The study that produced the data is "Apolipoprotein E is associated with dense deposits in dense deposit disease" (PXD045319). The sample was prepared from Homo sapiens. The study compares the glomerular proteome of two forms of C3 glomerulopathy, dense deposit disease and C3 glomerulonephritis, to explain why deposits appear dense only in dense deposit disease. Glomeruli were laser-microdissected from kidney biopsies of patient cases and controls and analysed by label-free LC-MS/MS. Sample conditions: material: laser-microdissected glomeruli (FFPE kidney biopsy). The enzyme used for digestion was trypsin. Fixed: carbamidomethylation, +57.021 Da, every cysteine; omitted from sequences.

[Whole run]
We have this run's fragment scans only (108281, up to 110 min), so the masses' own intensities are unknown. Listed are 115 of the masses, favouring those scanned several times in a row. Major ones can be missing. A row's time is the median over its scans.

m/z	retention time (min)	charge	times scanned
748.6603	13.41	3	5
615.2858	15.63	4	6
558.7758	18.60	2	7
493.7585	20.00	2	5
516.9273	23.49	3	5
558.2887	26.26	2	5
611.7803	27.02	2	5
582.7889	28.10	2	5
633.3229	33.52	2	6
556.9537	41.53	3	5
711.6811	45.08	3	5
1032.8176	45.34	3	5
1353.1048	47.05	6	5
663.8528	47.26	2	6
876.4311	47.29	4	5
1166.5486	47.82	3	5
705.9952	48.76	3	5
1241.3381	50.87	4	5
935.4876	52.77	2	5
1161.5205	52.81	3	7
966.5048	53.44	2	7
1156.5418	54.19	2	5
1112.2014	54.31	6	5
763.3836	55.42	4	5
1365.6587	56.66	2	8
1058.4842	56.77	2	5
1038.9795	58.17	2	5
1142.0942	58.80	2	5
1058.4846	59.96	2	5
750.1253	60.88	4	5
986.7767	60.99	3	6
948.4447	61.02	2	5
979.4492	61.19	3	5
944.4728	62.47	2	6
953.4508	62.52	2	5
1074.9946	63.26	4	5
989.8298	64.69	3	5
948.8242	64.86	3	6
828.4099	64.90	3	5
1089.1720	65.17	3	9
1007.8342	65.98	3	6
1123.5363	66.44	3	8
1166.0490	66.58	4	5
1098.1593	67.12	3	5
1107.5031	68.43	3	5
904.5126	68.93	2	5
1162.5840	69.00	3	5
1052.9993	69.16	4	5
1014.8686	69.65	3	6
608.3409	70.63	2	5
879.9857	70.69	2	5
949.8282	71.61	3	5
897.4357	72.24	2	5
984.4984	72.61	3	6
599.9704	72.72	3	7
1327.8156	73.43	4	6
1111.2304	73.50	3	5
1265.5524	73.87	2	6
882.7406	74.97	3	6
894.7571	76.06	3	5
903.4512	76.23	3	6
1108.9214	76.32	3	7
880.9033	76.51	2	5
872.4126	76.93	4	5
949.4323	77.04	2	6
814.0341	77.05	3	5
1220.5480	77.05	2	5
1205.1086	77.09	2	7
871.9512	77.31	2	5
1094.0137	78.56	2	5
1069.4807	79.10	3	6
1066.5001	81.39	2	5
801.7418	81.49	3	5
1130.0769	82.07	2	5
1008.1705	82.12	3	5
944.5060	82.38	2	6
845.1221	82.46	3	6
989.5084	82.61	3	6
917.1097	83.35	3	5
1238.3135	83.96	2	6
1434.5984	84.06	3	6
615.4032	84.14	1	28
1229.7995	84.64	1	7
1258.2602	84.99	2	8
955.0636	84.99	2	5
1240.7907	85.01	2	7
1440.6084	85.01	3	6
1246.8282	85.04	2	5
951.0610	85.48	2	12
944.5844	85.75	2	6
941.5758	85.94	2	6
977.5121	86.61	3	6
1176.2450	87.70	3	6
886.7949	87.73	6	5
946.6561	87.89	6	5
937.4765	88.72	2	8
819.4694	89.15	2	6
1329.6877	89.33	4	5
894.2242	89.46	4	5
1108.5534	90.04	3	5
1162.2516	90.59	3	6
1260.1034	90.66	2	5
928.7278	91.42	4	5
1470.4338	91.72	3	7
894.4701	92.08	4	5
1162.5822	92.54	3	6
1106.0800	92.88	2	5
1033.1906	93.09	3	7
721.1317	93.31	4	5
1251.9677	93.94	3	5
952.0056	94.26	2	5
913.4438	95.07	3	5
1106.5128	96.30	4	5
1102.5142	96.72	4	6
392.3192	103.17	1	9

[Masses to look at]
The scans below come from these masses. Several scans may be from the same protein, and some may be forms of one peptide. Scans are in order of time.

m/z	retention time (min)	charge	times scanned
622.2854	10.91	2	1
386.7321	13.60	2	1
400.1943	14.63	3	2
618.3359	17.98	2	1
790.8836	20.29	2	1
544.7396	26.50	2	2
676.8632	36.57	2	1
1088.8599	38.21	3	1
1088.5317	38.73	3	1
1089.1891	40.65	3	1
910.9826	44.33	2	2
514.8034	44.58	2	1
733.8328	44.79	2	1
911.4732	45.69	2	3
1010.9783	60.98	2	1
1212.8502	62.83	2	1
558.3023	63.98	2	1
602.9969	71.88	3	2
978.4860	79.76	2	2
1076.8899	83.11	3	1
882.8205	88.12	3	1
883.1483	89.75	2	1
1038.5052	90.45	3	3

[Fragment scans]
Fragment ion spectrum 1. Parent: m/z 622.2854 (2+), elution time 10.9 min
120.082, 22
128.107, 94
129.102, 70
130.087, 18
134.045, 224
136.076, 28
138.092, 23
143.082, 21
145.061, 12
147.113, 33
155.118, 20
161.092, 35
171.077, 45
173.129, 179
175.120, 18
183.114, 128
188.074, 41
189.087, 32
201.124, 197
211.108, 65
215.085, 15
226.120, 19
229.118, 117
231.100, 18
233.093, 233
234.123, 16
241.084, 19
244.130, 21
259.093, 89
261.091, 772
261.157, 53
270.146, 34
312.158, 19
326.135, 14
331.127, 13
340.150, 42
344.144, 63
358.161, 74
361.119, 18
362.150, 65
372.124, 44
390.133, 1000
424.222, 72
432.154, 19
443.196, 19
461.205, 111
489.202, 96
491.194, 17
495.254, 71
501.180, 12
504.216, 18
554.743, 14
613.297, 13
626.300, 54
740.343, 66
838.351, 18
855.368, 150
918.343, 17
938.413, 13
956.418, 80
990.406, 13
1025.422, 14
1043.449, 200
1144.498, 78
Hits:
1. VTSTN(deam)NMAYNK | fairly confident
Labelled peaks:
y1-H2O	129.102
y1-NH3	130.087
Y immonium	136.076
y1	147.113
a2	173.129
b2-H2O	183.114
b2	201.124
y2-NH3	244.130
y2	261.157
b3-H2O	270.146
int. TN(deam)N	331.127
int. N(deam)NM	361.119
y3	424.222
int. N(deam)NMA	432.154
y4	495.254
y5	626.300
y6	740.343
y7-NH3	838.351
y7	855.368
y8-H2O	938.413
y8	956.418
y9	1043.449
y10	1144.498

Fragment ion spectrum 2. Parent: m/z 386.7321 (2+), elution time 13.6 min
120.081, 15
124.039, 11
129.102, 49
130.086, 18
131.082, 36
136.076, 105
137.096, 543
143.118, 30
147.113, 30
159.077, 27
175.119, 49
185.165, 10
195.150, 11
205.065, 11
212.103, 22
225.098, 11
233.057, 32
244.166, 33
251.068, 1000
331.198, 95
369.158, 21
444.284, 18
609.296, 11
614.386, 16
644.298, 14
Hits:
1. ASAVIPSK | fairly confident
Labelled peaks:
y1-H2O	129.102
y1-NH3	130.086
a2	131.082
y1	147.113
b2	159.077
b3-H2O	212.103
y3	331.198
y4	444.284
y6	614.386

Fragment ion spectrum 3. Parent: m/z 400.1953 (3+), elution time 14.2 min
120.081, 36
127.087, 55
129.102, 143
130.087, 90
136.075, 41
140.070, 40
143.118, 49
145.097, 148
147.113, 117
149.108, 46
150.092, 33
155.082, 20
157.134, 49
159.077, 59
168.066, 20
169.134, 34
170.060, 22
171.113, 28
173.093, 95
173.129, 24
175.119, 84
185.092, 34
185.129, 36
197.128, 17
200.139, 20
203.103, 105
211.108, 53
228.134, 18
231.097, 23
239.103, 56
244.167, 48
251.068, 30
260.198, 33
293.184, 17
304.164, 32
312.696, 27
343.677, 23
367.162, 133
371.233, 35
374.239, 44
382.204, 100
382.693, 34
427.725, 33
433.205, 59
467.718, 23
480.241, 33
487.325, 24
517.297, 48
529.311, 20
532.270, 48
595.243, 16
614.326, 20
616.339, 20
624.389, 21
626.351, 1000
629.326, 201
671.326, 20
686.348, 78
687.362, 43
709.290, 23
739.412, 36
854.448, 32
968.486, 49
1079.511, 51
Hits:
1. TENN(deam)N(deam)HINLK | fairly confident
Labelled peaks:
y1-H2O	129.102
y1-NH3	130.087
y1	147.113
a2	203.103
b2	231.097
y4 2+	244.167
y2	260.198
y5 2+	312.696
y3	374.239
y7 2+	427.725
y4	487.325
y5	624.389
y6	739.412
y7	854.448
y8	968.486
y9-H2O	1079.511

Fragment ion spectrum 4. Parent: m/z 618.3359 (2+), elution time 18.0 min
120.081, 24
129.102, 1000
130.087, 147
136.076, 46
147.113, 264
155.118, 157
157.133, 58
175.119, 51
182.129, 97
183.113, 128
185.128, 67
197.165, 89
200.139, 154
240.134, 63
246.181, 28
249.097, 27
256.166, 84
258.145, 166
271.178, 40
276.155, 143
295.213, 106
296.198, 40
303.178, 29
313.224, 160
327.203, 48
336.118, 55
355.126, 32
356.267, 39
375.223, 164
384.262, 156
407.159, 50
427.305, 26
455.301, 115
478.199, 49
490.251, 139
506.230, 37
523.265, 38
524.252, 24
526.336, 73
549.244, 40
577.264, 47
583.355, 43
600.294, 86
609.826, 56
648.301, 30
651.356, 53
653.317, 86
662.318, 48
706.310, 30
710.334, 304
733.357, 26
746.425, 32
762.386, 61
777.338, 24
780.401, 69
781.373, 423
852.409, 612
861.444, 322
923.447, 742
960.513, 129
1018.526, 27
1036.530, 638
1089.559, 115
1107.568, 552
Hits:
1. KALAAAGYDVEK | confident
Labelled peaks:
y1-H2O	129.102
y1-NH3	130.087
Y immonium	136.076
y1	147.113
int. AL-CO	157.133
b2-H2O	182.129
b2-NH3	183.113
int. AL	185.128
b2	200.139
int. ALA	256.166
y2-H2O	258.145
y2	276.155
b3-H2O	295.213
b3-NH3	296.198
b3	313.224
int. ALAA	327.203
int. GYD	336.118
a4	356.267
y3	375.223
b4	384.262
int. AGYD	407.159
a5	427.305
b5	455.301
y4	490.251
b6	526.336
b7	583.355
prec-NH3 2+	609.826
y5	653.317
y6	710.334
b8	746.425
y7	781.373
y8	852.409
b9	861.444
y9	923.447
b10	960.513
y10-H2O	1018.526
y10	1036.530
b11	1089.559
y11	1107.568

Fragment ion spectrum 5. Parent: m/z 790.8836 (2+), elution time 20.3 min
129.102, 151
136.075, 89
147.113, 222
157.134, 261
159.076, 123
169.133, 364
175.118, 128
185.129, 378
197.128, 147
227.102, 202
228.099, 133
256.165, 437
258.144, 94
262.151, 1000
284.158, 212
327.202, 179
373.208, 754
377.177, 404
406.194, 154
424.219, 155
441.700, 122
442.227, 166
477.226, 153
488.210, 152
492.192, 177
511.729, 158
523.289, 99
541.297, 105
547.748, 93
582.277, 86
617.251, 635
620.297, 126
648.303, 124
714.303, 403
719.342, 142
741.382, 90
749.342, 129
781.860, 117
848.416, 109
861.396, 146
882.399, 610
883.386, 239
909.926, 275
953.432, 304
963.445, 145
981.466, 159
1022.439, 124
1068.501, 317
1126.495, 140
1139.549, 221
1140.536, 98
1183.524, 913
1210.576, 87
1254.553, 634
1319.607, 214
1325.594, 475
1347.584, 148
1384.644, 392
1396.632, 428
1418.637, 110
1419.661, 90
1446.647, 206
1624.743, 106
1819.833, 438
Hits:
1. ALAAAGYDVEKN(deam)N(deam)SR | confident
Labelled peaks:
Y immonium	136.075
a2	157.134
y1	175.118
b2	185.129
b3	256.165
y2	262.151
b4	327.202
y3	377.177
y5	620.297
y6	749.342
y7	848.416
y8	963.445
y9	1126.495
y10	1183.524
y11	1254.553
b13	1319.607
y12	1325.594
y13	1396.632

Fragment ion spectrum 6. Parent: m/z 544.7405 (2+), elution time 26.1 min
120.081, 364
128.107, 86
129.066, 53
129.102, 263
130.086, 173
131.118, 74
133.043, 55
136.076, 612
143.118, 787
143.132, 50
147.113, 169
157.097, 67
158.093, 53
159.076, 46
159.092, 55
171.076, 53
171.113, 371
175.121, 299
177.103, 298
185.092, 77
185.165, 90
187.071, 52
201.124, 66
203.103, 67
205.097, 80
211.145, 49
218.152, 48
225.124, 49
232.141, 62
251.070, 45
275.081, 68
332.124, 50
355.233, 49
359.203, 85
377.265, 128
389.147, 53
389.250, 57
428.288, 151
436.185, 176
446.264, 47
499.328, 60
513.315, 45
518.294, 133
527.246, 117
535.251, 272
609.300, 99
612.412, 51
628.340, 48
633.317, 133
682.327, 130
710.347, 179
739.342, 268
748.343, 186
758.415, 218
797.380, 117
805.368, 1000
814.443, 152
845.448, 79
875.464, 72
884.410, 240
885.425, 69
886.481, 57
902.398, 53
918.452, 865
Hits:
1. EGYGFVCEK | confident
Labelled peaks:
F immonium	120.081
y1-H2O	129.102
y1-NH3	130.086
C(cam) immonium	133.043
Y immonium	136.076
y1	147.113
a2	159.076
b2	187.071
b3-H2O	332.124
b4-H2O	389.147
y3	436.185
y4	535.251
y5	682.327
y6	739.342
y7	902.398

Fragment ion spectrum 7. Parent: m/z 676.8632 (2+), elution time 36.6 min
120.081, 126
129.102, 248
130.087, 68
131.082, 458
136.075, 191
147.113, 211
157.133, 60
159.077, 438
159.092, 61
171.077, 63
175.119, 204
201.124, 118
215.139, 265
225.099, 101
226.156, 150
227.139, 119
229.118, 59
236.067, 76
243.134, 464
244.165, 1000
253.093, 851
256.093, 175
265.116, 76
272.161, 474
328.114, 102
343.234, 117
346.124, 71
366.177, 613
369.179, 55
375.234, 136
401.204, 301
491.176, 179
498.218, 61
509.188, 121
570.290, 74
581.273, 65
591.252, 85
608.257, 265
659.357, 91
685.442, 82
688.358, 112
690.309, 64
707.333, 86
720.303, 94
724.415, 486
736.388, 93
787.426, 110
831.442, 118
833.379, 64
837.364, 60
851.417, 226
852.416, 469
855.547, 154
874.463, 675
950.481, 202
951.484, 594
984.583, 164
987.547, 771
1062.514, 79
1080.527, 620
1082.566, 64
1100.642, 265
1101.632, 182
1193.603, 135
Hits:
1. DHLISVTPDSIR | confident
Labelled peaks:
y1	175.119
a2	225.099
b2	253.093
b3	366.177
y3	375.234
y5-NH3	570.290
y6	688.358
y7	787.426
y8	874.463
y9	987.547

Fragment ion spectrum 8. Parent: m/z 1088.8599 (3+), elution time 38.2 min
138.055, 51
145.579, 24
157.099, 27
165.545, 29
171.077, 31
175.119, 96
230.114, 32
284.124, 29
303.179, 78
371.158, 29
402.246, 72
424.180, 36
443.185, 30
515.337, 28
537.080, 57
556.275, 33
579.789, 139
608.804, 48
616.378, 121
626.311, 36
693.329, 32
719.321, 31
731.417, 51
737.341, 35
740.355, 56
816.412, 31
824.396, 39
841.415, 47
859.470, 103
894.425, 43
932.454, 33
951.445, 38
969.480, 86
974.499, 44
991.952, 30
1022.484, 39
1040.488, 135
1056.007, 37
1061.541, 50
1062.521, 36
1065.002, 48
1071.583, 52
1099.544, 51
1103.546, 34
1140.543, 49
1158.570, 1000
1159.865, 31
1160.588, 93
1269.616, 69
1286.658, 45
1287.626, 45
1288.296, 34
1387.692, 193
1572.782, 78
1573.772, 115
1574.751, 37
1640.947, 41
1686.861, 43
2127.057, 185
Hits:
1. ISNSATYSGSVAPANSALGQ(deam)TQPSDQDTLVQR | tentative
2. ISNSATYSGSVAPAN(deam)SALGQTQPSDQDTLVQR | doubtful
Labelled peaks for the leading candidate:
y1	175.119
int. TQ	230.114
y2	303.179
y3	402.246
y4	515.337
b6-H2O	556.275
y10 2+	579.789
y5	616.378
y6	731.417
b7	737.341
b8	824.396
y7	859.470
y8	974.499
y9	1061.541
y21 2+	1099.544
y10-H2O	1140.543
y10	1158.570
y11-NH3	1269.616
y11	1286.658
y12	1387.692
y14	1573.772
y15	1686.861
y20	2127.057

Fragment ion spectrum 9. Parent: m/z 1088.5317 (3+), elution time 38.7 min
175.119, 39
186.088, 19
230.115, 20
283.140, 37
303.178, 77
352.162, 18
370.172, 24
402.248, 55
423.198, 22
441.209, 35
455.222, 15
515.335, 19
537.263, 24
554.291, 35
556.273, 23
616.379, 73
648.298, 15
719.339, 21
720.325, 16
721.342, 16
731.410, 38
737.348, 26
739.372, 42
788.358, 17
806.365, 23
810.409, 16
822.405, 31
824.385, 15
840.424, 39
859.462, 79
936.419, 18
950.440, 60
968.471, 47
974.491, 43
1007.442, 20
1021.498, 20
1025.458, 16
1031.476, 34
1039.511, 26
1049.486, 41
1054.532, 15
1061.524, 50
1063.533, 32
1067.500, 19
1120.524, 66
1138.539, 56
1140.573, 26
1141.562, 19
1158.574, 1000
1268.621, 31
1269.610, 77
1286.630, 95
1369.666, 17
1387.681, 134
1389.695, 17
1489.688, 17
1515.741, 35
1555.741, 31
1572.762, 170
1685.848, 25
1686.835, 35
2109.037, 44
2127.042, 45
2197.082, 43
Hits:
1. ISNSATYSGSVAPANSALGQTQPSDQDTLVQR | confident
Labelled peaks:
y1	175.119
int. AN	186.088
int. QT	230.115
int. PAN	283.140
y2	303.178
int. PANS	370.172
y3	402.248
int. PANSA	441.209
b5-H2O	455.222
y4	515.335
int. PANSAL	554.291
b6-H2O	556.273
y5	616.379
b7-H2O	719.339
b7-NH3	720.325
y6	731.410
b7	737.348
b8-H2O	806.365
b8	824.385
y7	859.462
y8	974.491
a11	1039.511
b11-H2O	1049.486
y20-H2O 2+	1054.532
y9	1061.524
y20 2+	1063.533
b11	1067.500
b12-H2O	1120.524
b12	1138.539
y10-H2O	1140.573
y10	1158.574
y11-H2O	1268.621
y11-NH3	1269.610
y11	1286.630
y12-H2O	1369.666
y12	1387.681
b16-H2O	1489.688
y13	1515.741
y14-NH3	1555.741
y14	1572.762
y15	1685.848
y20-NH3	2109.037
y21	2197.082

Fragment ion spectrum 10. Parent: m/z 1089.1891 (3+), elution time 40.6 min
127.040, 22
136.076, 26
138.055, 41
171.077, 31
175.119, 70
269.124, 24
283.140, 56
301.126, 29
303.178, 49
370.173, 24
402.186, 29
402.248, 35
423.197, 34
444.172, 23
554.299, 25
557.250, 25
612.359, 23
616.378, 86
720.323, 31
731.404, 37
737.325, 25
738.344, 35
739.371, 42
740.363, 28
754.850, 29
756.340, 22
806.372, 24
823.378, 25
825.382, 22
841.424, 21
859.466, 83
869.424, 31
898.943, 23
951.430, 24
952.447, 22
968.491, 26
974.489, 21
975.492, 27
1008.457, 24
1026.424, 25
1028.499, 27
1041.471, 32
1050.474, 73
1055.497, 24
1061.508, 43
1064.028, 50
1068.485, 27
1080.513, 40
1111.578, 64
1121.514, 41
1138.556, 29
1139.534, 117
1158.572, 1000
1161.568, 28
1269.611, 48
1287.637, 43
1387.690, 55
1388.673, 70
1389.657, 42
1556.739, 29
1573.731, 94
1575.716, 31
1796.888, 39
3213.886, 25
Relative to scan 9, the neutral mass is about 1.97 Da heavier. Shared peaks include that scan's y2, y3, y5, y6, y7, y8, y9 and y10.
Hits:
1. ISN(deam)SATYSGSVAPANSALGQTQ(deam)PSDQDTLVQR | leaning
Labelled peaks:
Y immonium	136.076
y1	175.119
int. PAN	283.140
y2	303.178
int. PANS	370.173
y3	402.248
b6-H2O	557.250
y5	616.378
b7-H2O	720.323
y6	731.404
b7	738.344
y7	859.466
y8	974.489
b11-H2O	1050.474
y20-NH3 2+	1055.497
y9	1061.508
y20 2+	1064.028
b11	1068.485
b12-H2O	1121.514
b12	1139.534
y10	1158.572
y11-H2O	1269.611
y11	1287.637
y27-H2O 2+	1387.690
y12	1388.673
y14-NH3	1556.739
y14	1573.731

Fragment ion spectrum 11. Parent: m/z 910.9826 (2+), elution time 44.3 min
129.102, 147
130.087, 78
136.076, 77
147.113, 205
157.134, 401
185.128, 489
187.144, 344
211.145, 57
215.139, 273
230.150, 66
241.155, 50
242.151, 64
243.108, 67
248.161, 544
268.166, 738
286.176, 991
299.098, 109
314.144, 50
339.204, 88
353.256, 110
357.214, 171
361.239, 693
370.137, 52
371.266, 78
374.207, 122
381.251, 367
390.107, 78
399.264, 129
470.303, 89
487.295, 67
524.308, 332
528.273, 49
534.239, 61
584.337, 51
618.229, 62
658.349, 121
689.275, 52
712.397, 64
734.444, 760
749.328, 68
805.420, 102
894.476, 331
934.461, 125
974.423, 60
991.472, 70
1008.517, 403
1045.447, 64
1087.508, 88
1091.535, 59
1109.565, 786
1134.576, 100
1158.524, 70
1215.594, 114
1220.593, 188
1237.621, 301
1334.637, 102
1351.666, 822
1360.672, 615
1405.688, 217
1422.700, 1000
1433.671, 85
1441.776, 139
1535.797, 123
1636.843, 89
Hits:
1. AITIANQTNCPLYITK | confident
Labelled peaks:
y1-H2O	129.102
y1-NH3	130.087
Y immonium	136.076
y1	147.113
a2	157.134
b2	185.128
int. IT-CO	187.144
int. PL	211.145
int. IT	215.139
y2-H2O	230.150
int. NQ	243.108
y2	248.161
b3-H2O	268.166
b3	286.176
int. ANQ	314.144
a4	371.266
int. PLY	374.207
b4-H2O	381.251
b4	399.264
int. PLYI	487.295
y4	524.308
int. CPLY	534.239
b6	584.337
b7	712.397
y6	734.444
y7	894.476
y8	1008.517
b10	1087.508
y9	1109.565
y10-NH3	1220.593
y10	1237.621
y11-NH3	1334.637
y11	1351.666
y12-NH3	1405.688
y12	1422.700
y13	1535.797
y14	1636.843
Likely also present: DNCAPESIEFPVSEAR, 2+, precursor 910.91. Ions: b3 390.107, y6 658.349, y7 805.420, y8 934.461, y10 1134.576, y12 1360.672

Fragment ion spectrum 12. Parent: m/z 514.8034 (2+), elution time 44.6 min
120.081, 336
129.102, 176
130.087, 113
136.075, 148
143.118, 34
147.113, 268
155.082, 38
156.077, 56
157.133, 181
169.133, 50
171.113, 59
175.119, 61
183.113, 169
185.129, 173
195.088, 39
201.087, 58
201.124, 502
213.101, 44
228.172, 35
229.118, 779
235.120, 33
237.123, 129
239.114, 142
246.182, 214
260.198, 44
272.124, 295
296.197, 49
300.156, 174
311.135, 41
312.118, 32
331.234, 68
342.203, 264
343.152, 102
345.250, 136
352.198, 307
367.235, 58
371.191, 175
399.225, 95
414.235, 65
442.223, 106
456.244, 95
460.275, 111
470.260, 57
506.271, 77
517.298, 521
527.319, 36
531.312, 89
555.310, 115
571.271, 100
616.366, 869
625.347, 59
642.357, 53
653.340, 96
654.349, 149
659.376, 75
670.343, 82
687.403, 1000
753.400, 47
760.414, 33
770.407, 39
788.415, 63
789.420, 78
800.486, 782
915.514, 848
Hits:
1. IDLAVGDVVK | confident
Labelled peaks:
y1-H2O	129.102
y1-NH3	130.087
int. AV-CO	143.118
y1	147.113
int. LA-CO	157.133
int. AV	171.113
int. LA	185.129
a2	201.124
y2-H2O	228.172
b2	229.118
y2	246.182
int. VGD	272.124
int. DLA	300.156
b3	342.203
y3	345.250
int. VGDV	371.191
int. DLAV	399.225
y4	460.275
y5	517.298
y6	616.366
y7	687.403
y8	800.486
y9	915.514
Likely also present: THLPGFVEQAEALK, 3+, precursor 513.94. Ions: b2 239.114, y2 260.198, y3 331.234, b3 352.198, b5 506.271, y5 531.312, b6 653.340, y6 659.376, y7 788.415

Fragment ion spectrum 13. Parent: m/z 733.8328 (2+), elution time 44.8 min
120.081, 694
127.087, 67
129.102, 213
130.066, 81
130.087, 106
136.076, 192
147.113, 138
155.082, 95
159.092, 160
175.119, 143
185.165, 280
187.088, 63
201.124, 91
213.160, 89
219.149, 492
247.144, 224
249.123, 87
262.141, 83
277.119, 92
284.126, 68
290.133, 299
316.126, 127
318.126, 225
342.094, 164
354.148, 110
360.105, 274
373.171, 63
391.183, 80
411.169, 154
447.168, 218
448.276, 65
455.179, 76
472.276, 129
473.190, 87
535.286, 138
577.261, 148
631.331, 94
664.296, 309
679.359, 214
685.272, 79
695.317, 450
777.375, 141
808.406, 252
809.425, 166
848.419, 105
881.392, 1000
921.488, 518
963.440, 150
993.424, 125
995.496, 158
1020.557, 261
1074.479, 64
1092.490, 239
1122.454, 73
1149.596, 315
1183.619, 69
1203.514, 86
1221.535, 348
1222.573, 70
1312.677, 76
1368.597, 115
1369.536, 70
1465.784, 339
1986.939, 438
Hits:
1. EDDLLWCATTSR | confident
Labelled peaks:
W immonium	159.092
y1	175.119
int. TTS	290.133
b3-H2O	342.094
b3	360.105
b4-H2O	455.179
b4	473.190
y5	535.286
y6	695.317
y7	881.392

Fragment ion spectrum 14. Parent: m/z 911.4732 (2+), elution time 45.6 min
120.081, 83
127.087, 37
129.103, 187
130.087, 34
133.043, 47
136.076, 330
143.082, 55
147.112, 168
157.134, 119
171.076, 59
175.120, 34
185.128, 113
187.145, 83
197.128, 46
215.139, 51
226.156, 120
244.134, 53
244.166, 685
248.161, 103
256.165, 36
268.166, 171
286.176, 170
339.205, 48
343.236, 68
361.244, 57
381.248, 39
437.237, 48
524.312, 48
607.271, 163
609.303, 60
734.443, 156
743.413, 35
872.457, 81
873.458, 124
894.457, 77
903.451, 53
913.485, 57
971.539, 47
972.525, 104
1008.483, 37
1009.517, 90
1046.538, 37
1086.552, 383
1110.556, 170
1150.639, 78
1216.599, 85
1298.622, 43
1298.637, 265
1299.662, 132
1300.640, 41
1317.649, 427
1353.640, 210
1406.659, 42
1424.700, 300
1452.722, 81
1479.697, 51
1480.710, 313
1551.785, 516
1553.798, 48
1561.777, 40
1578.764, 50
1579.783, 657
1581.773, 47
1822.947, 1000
Relative to scan 11, the neutral mass is about 0.98 Da heavier. Shared peaks include that scan's b2, b3, y1, y2, y4 and y6. Moved by the same mass: scan 11's y9 to 1110.556.
Hits:
1. AITIANQTN(deam)CPLYITK | confident
Labelled peaks:
y1-H2O	129.103
y1-NH3	130.087
C(cam) immonium	133.043
Y immonium	136.076
y1	147.112
a2	157.134
b2	185.128
y2	248.161
b3-H2O	268.166
b3	286.176
y3-H2O	343.236
y3	361.244
b4-H2O	381.248
y4	524.312
y6	734.443
y9	1110.556
b12	1298.637
y12-NH3	1406.659

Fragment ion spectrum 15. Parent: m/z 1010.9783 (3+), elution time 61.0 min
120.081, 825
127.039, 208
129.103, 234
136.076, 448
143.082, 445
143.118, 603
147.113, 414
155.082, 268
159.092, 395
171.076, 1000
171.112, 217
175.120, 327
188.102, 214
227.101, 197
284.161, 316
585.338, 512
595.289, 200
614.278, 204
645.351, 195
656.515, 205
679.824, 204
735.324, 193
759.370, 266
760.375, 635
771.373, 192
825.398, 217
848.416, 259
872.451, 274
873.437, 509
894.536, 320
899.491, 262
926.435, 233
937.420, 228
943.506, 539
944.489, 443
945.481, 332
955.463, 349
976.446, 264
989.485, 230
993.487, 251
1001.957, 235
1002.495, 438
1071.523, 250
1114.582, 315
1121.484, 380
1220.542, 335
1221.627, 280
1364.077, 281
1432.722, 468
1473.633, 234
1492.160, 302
Hits: unknown

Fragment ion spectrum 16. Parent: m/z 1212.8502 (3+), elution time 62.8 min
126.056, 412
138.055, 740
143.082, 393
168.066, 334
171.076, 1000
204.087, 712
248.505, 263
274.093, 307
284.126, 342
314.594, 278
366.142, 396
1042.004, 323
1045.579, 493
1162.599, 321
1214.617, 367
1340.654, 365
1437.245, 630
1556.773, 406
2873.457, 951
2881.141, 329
Hits: unassigned

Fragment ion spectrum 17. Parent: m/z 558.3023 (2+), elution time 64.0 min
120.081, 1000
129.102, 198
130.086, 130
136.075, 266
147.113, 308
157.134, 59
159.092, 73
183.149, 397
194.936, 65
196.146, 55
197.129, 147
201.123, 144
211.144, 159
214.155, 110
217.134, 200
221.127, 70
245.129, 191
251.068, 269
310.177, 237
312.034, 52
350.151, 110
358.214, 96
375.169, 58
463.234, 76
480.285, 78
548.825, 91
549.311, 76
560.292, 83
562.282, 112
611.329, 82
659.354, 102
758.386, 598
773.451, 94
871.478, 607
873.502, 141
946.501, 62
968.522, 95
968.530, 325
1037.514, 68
Hits:
1. FPLFMAVYK | confident
Labelled peaks:
F immonium	120.081
y1-H2O	129.102
y1-NH3	130.086
Y immonium	136.075
y1	147.113
int. PL-CO	183.149
int. PL	211.144
a2	217.134
b2	245.129
y2	310.177
int. FMA	350.151
b3	358.214
y4	480.285
int. PLFMA	560.292
y5	611.329
y6	758.386
y7	871.478
y8	968.530

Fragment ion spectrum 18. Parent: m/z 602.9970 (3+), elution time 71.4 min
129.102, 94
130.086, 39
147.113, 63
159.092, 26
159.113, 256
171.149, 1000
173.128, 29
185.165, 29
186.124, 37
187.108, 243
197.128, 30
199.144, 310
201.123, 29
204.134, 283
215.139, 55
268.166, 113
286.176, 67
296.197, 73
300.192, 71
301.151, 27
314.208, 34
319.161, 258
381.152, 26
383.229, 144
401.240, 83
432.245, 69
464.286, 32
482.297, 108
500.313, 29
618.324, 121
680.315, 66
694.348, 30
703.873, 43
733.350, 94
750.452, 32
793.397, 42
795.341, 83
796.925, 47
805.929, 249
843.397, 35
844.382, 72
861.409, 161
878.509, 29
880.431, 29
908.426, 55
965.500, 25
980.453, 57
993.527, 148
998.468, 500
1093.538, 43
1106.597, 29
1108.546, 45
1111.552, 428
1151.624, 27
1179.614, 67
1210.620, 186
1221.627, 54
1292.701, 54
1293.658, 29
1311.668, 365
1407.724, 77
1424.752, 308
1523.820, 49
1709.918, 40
Hits:
1. TISVQ(deam)FN(deam)QLFLRPNK | doubtful
2. TISVQFN(deam)QLFLRPN(deam)K | doubtful
3. TISVQFN(deam)Q(deam)LFLRPNK | doubtful
4. TISVQ(deam)FNQLFLRPN(deam)K | doubtful
Labelled peaks for the leading candidate:
y1-H2O	129.102
y1-NH3	130.086
y1	147.113
b2-H2O	197.128
b2	215.139
b4-H2O	383.229
b4	401.240
y11 2+	703.873
y13 2+	796.925

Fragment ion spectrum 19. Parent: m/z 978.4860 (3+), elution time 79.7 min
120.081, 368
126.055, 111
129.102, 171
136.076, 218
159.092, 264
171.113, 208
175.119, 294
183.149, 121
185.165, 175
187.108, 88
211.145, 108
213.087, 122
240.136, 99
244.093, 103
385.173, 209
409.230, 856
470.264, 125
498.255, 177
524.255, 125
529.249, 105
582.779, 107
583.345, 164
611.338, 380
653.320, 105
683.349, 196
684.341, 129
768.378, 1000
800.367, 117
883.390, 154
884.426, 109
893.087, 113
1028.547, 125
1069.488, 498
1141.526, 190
Hits:
1. LPDTALPTLQN(deam)GAAVTDLAWDPFDPHR selected as M+1 | leaning
2. LPDTALPTLQ(deam)N(deam)GAAVTDLAWDPFDPHR | doubtful
Labelled peaks for the leading candidate:
F immonium	120.081
W immonium	159.092
int. AV	171.113
y1	175.119
a2	183.149
b2	211.145
int. PD	213.087
int. QN(deam)	244.093
int. PDTA	385.173
y3	409.230
b5	498.255
y4	524.255
a6	583.345
b6	611.338
y5-H2O	653.320
y6	768.378
y16 2+	884.426
y8	1069.488

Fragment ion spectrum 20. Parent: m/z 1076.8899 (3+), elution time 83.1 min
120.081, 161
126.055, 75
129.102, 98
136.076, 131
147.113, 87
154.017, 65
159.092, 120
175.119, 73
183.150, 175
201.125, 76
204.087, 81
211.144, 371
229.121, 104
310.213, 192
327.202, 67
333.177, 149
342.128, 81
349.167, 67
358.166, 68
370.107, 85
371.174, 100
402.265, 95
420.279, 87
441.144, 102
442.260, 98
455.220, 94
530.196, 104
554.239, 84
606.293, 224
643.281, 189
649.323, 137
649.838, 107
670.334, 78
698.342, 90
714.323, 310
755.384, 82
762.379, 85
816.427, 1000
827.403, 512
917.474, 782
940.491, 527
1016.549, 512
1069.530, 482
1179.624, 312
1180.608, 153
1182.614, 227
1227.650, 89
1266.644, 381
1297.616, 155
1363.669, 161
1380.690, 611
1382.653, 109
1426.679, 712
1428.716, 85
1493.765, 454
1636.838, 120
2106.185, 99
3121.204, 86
Hits:
1. YNHDIALLELDEPLVLNSYVTPICIADK | confident
Labelled peaks:
y1-H2O	129.102
Y immonium	136.076
y1	147.113
int. PL-CO	183.150
int. VT	201.125
int. PL	211.144
int. PLV	310.213
int. VLN	327.202
y3	333.177
int. DEP	342.128
int. PIC	371.174
b4	530.196
y5	606.293
b5	643.281
b11 2+	649.323
b6	714.323
b13 2+	762.379
y7	816.427
b7	827.403
y8	917.474
b8	940.491
y9	1016.549
b9	1069.530
y10	1179.624
b10	1182.614
y11	1266.644
y12-NH3	1363.669
y12	1380.690
b12	1426.679
y13	1493.765
b14	1636.838

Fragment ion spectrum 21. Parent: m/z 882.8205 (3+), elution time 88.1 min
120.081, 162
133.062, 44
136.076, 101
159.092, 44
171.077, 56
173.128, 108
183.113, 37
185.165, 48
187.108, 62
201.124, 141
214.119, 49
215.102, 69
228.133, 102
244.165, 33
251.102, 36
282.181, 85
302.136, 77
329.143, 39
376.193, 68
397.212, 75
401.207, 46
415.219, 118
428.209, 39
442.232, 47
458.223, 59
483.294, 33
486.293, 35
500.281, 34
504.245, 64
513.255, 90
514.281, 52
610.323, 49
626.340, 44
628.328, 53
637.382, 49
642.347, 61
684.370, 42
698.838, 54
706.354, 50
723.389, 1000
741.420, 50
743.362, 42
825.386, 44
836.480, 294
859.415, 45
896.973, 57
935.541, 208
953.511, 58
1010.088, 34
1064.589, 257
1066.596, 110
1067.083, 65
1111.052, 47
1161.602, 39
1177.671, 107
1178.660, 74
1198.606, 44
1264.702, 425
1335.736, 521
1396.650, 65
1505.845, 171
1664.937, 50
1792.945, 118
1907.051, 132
Hits:
1. LSVDVNILESAGIASLEVLPLHNSR | confident
Labelled peaks:
a2	173.128
b2-H2O	183.113
int. SV	187.108
b2	201.124
int. VN	214.119
int. VD	215.102
int. NI	228.133
b3-H2O	282.181
int. SVD	302.136
int. DVN	329.143
y3	376.193
b4-H2O	397.212
b4	415.219
int. DVNI	442.232
a5	486.293
y4	513.255
b5	514.281
b6-H2O	610.323
y5	626.340
b6	628.328
y6-NH3	706.354
y6	723.389
b7	741.420
y7	836.480
y17 2+	896.973
y8	935.541
y18 2+	953.511
y9	1064.589
y20 2+	1067.083
y10	1177.671
y11	1264.702
y12	1335.736
y14	1505.845
y17	1792.945
b19-NH3	1907.051

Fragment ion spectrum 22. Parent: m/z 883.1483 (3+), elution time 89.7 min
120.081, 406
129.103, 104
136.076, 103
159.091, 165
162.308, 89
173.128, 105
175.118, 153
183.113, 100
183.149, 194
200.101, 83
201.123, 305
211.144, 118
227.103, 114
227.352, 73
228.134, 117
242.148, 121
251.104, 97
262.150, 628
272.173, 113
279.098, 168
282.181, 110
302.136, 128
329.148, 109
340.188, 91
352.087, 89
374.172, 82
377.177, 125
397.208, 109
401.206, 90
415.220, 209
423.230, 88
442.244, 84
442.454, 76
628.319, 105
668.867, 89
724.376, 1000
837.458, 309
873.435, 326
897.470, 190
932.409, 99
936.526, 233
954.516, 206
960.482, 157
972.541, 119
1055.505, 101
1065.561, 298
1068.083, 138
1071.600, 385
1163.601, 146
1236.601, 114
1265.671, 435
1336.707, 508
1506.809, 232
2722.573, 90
Compared with scan 21, this peptide measures about 0.98 Da heavier. Recurring here: that scan's b2, b4 and b6. Moved by the same mass: that scan's y3 to 377.177, y6 to 724.376, y7 to 837.458, y8 to 936.526, y9 to 1065.561.
Hits:
1. LSVDVNILESAGIASLEVLPLHN(deam)SR | confident
Labelled peaks:
a2	173.128
y1	175.118
b2-H2O	183.113
int. LP-CO	183.149
b2	201.123
int. LP	211.144
int. NI	228.134
int. AGI	242.148
y2	262.150
b3-H2O	282.181
int. SVD	302.136
y3	377.177
b4-H2O	397.208
b4	415.220
b6	628.319
y12 2+	668.867
y6	724.376
y7	837.458
y17 2+	897.470
y8	936.526
y9	1065.561
y11	1265.671
y12	1336.707
y14	1506.809

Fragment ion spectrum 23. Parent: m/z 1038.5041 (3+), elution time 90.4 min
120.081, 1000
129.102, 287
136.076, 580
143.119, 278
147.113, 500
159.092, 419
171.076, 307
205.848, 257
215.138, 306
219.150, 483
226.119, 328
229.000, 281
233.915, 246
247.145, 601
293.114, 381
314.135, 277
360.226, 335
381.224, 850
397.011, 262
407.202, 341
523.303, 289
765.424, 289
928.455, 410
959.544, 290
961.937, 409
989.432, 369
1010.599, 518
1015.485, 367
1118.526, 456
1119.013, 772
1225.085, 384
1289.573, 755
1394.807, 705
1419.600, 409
Hits:
1. VFLYELLPESPFFLECNSFTSPDPHK | fairly confident
Labelled peaks:
F immonium	120.081
y1-H2O	129.102
Y immonium	136.076
y1	147.113
a2	219.150
b2	247.145
int. YE	293.114
int. PES	314.135
b3	360.226
y3	381.224
b6	765.424
y8	928.455
y16 2+	961.937
y9	1015.485
y19 2+	1118.526
y11	1289.573

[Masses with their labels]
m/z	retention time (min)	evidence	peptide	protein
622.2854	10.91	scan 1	VTSTN(deam)NMAYNK	PDLIM5
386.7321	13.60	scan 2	ASAVIPSK	ITIH5
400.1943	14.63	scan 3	TENN(deam)N(deam)HINLK	SUMO4
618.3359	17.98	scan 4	KALAAAGYDVEK	H1-4 (or a close relative)
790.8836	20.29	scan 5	ALAAAGYDVEKN(deam)N(deam)SR	H1-4 (or a close relative)
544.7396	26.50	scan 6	EGYGFVCEK	PLA2R1
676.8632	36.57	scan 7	DHLISVTPDSIR	ITIH5
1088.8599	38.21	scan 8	ISNSATYSGSVAPANSALGQ(deam)TQPSDQDTLVQR (site uncertain)	PDLIM5
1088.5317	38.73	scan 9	ISNSATYSGSVAPANSALGQTQPSDQDTLVQR	PDLIM5
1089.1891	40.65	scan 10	ISN(deam)SATYSGSVAPANSALGQTQ(deam)PSDQDTLVQR (uncertain)	PDLIM5, if the peptide is right
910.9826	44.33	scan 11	AITIANQTNCPLYITK	DPYSL2
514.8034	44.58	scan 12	IDLAVGDVVK	FERMT3
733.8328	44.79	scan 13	EDDLLWCATTSR	PLA2R1
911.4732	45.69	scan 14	AITIANQTN(deam)CPLYITK	DPYSL2
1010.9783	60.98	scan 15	not assigned	-
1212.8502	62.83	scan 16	not assigned	-
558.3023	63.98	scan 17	FPLFMAVYK	GPD1
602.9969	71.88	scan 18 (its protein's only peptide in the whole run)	TISVQ(deam)FN(deam)QLFLRPNK (only a guess)	INTS8, if the peptide is right (rests on one peptide)
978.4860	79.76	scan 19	LPDTALPTLQN(deam)GAAVTDLAWDPFDPHR selected as M+1 (uncertain)	CORO7
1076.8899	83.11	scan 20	YNHDIALLELDEPLVLNSYVTPICIADK	F9
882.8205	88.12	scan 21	LSVDVNILESAGIASLEVLPLHNSR	ITIH5
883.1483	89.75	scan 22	LSVDVNILESAGIASLEVLPLHN(deam)SR	ITIH5
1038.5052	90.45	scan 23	VFLYELLPESPFFLECNSFTSPDPHK	CORO7

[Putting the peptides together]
- Scans 1, 8 and 9: 2 peptides of PDZ and LIM domain protein 5 (PDLIM5, Q96HC4). These scans cover residues 117-127 and 376-407 of its 596 residues. Scan 10 may belong here too.
- Scans 2, 7, 21 and 22: 3 peptides of Inter-alpha-trypsin inhibitor heavy chain H5 (ITIH5, Q86UX2). These scans cover residues 143-150, 185-209 and 345-356 of its 942 residues.
- Scans 4 and 5: 2 peptides of Histone H1.4 (H1-4, P10412). These scans cover residues 64-79 of its 219 residues. Each could also come from a close relative.
- Scans 6 and 13: 2 peptides of Secretory phospholipase A2 receptor (PLA2R1, Q13018). These scans cover residues 198-209 and 1090-1098 of its 1463 residues.
- Scans 19 and 23: 2 peptides of Coronin-7 (CORO7, P57737). These scans cover residues 533-559 and 755-780 of its 925 residues.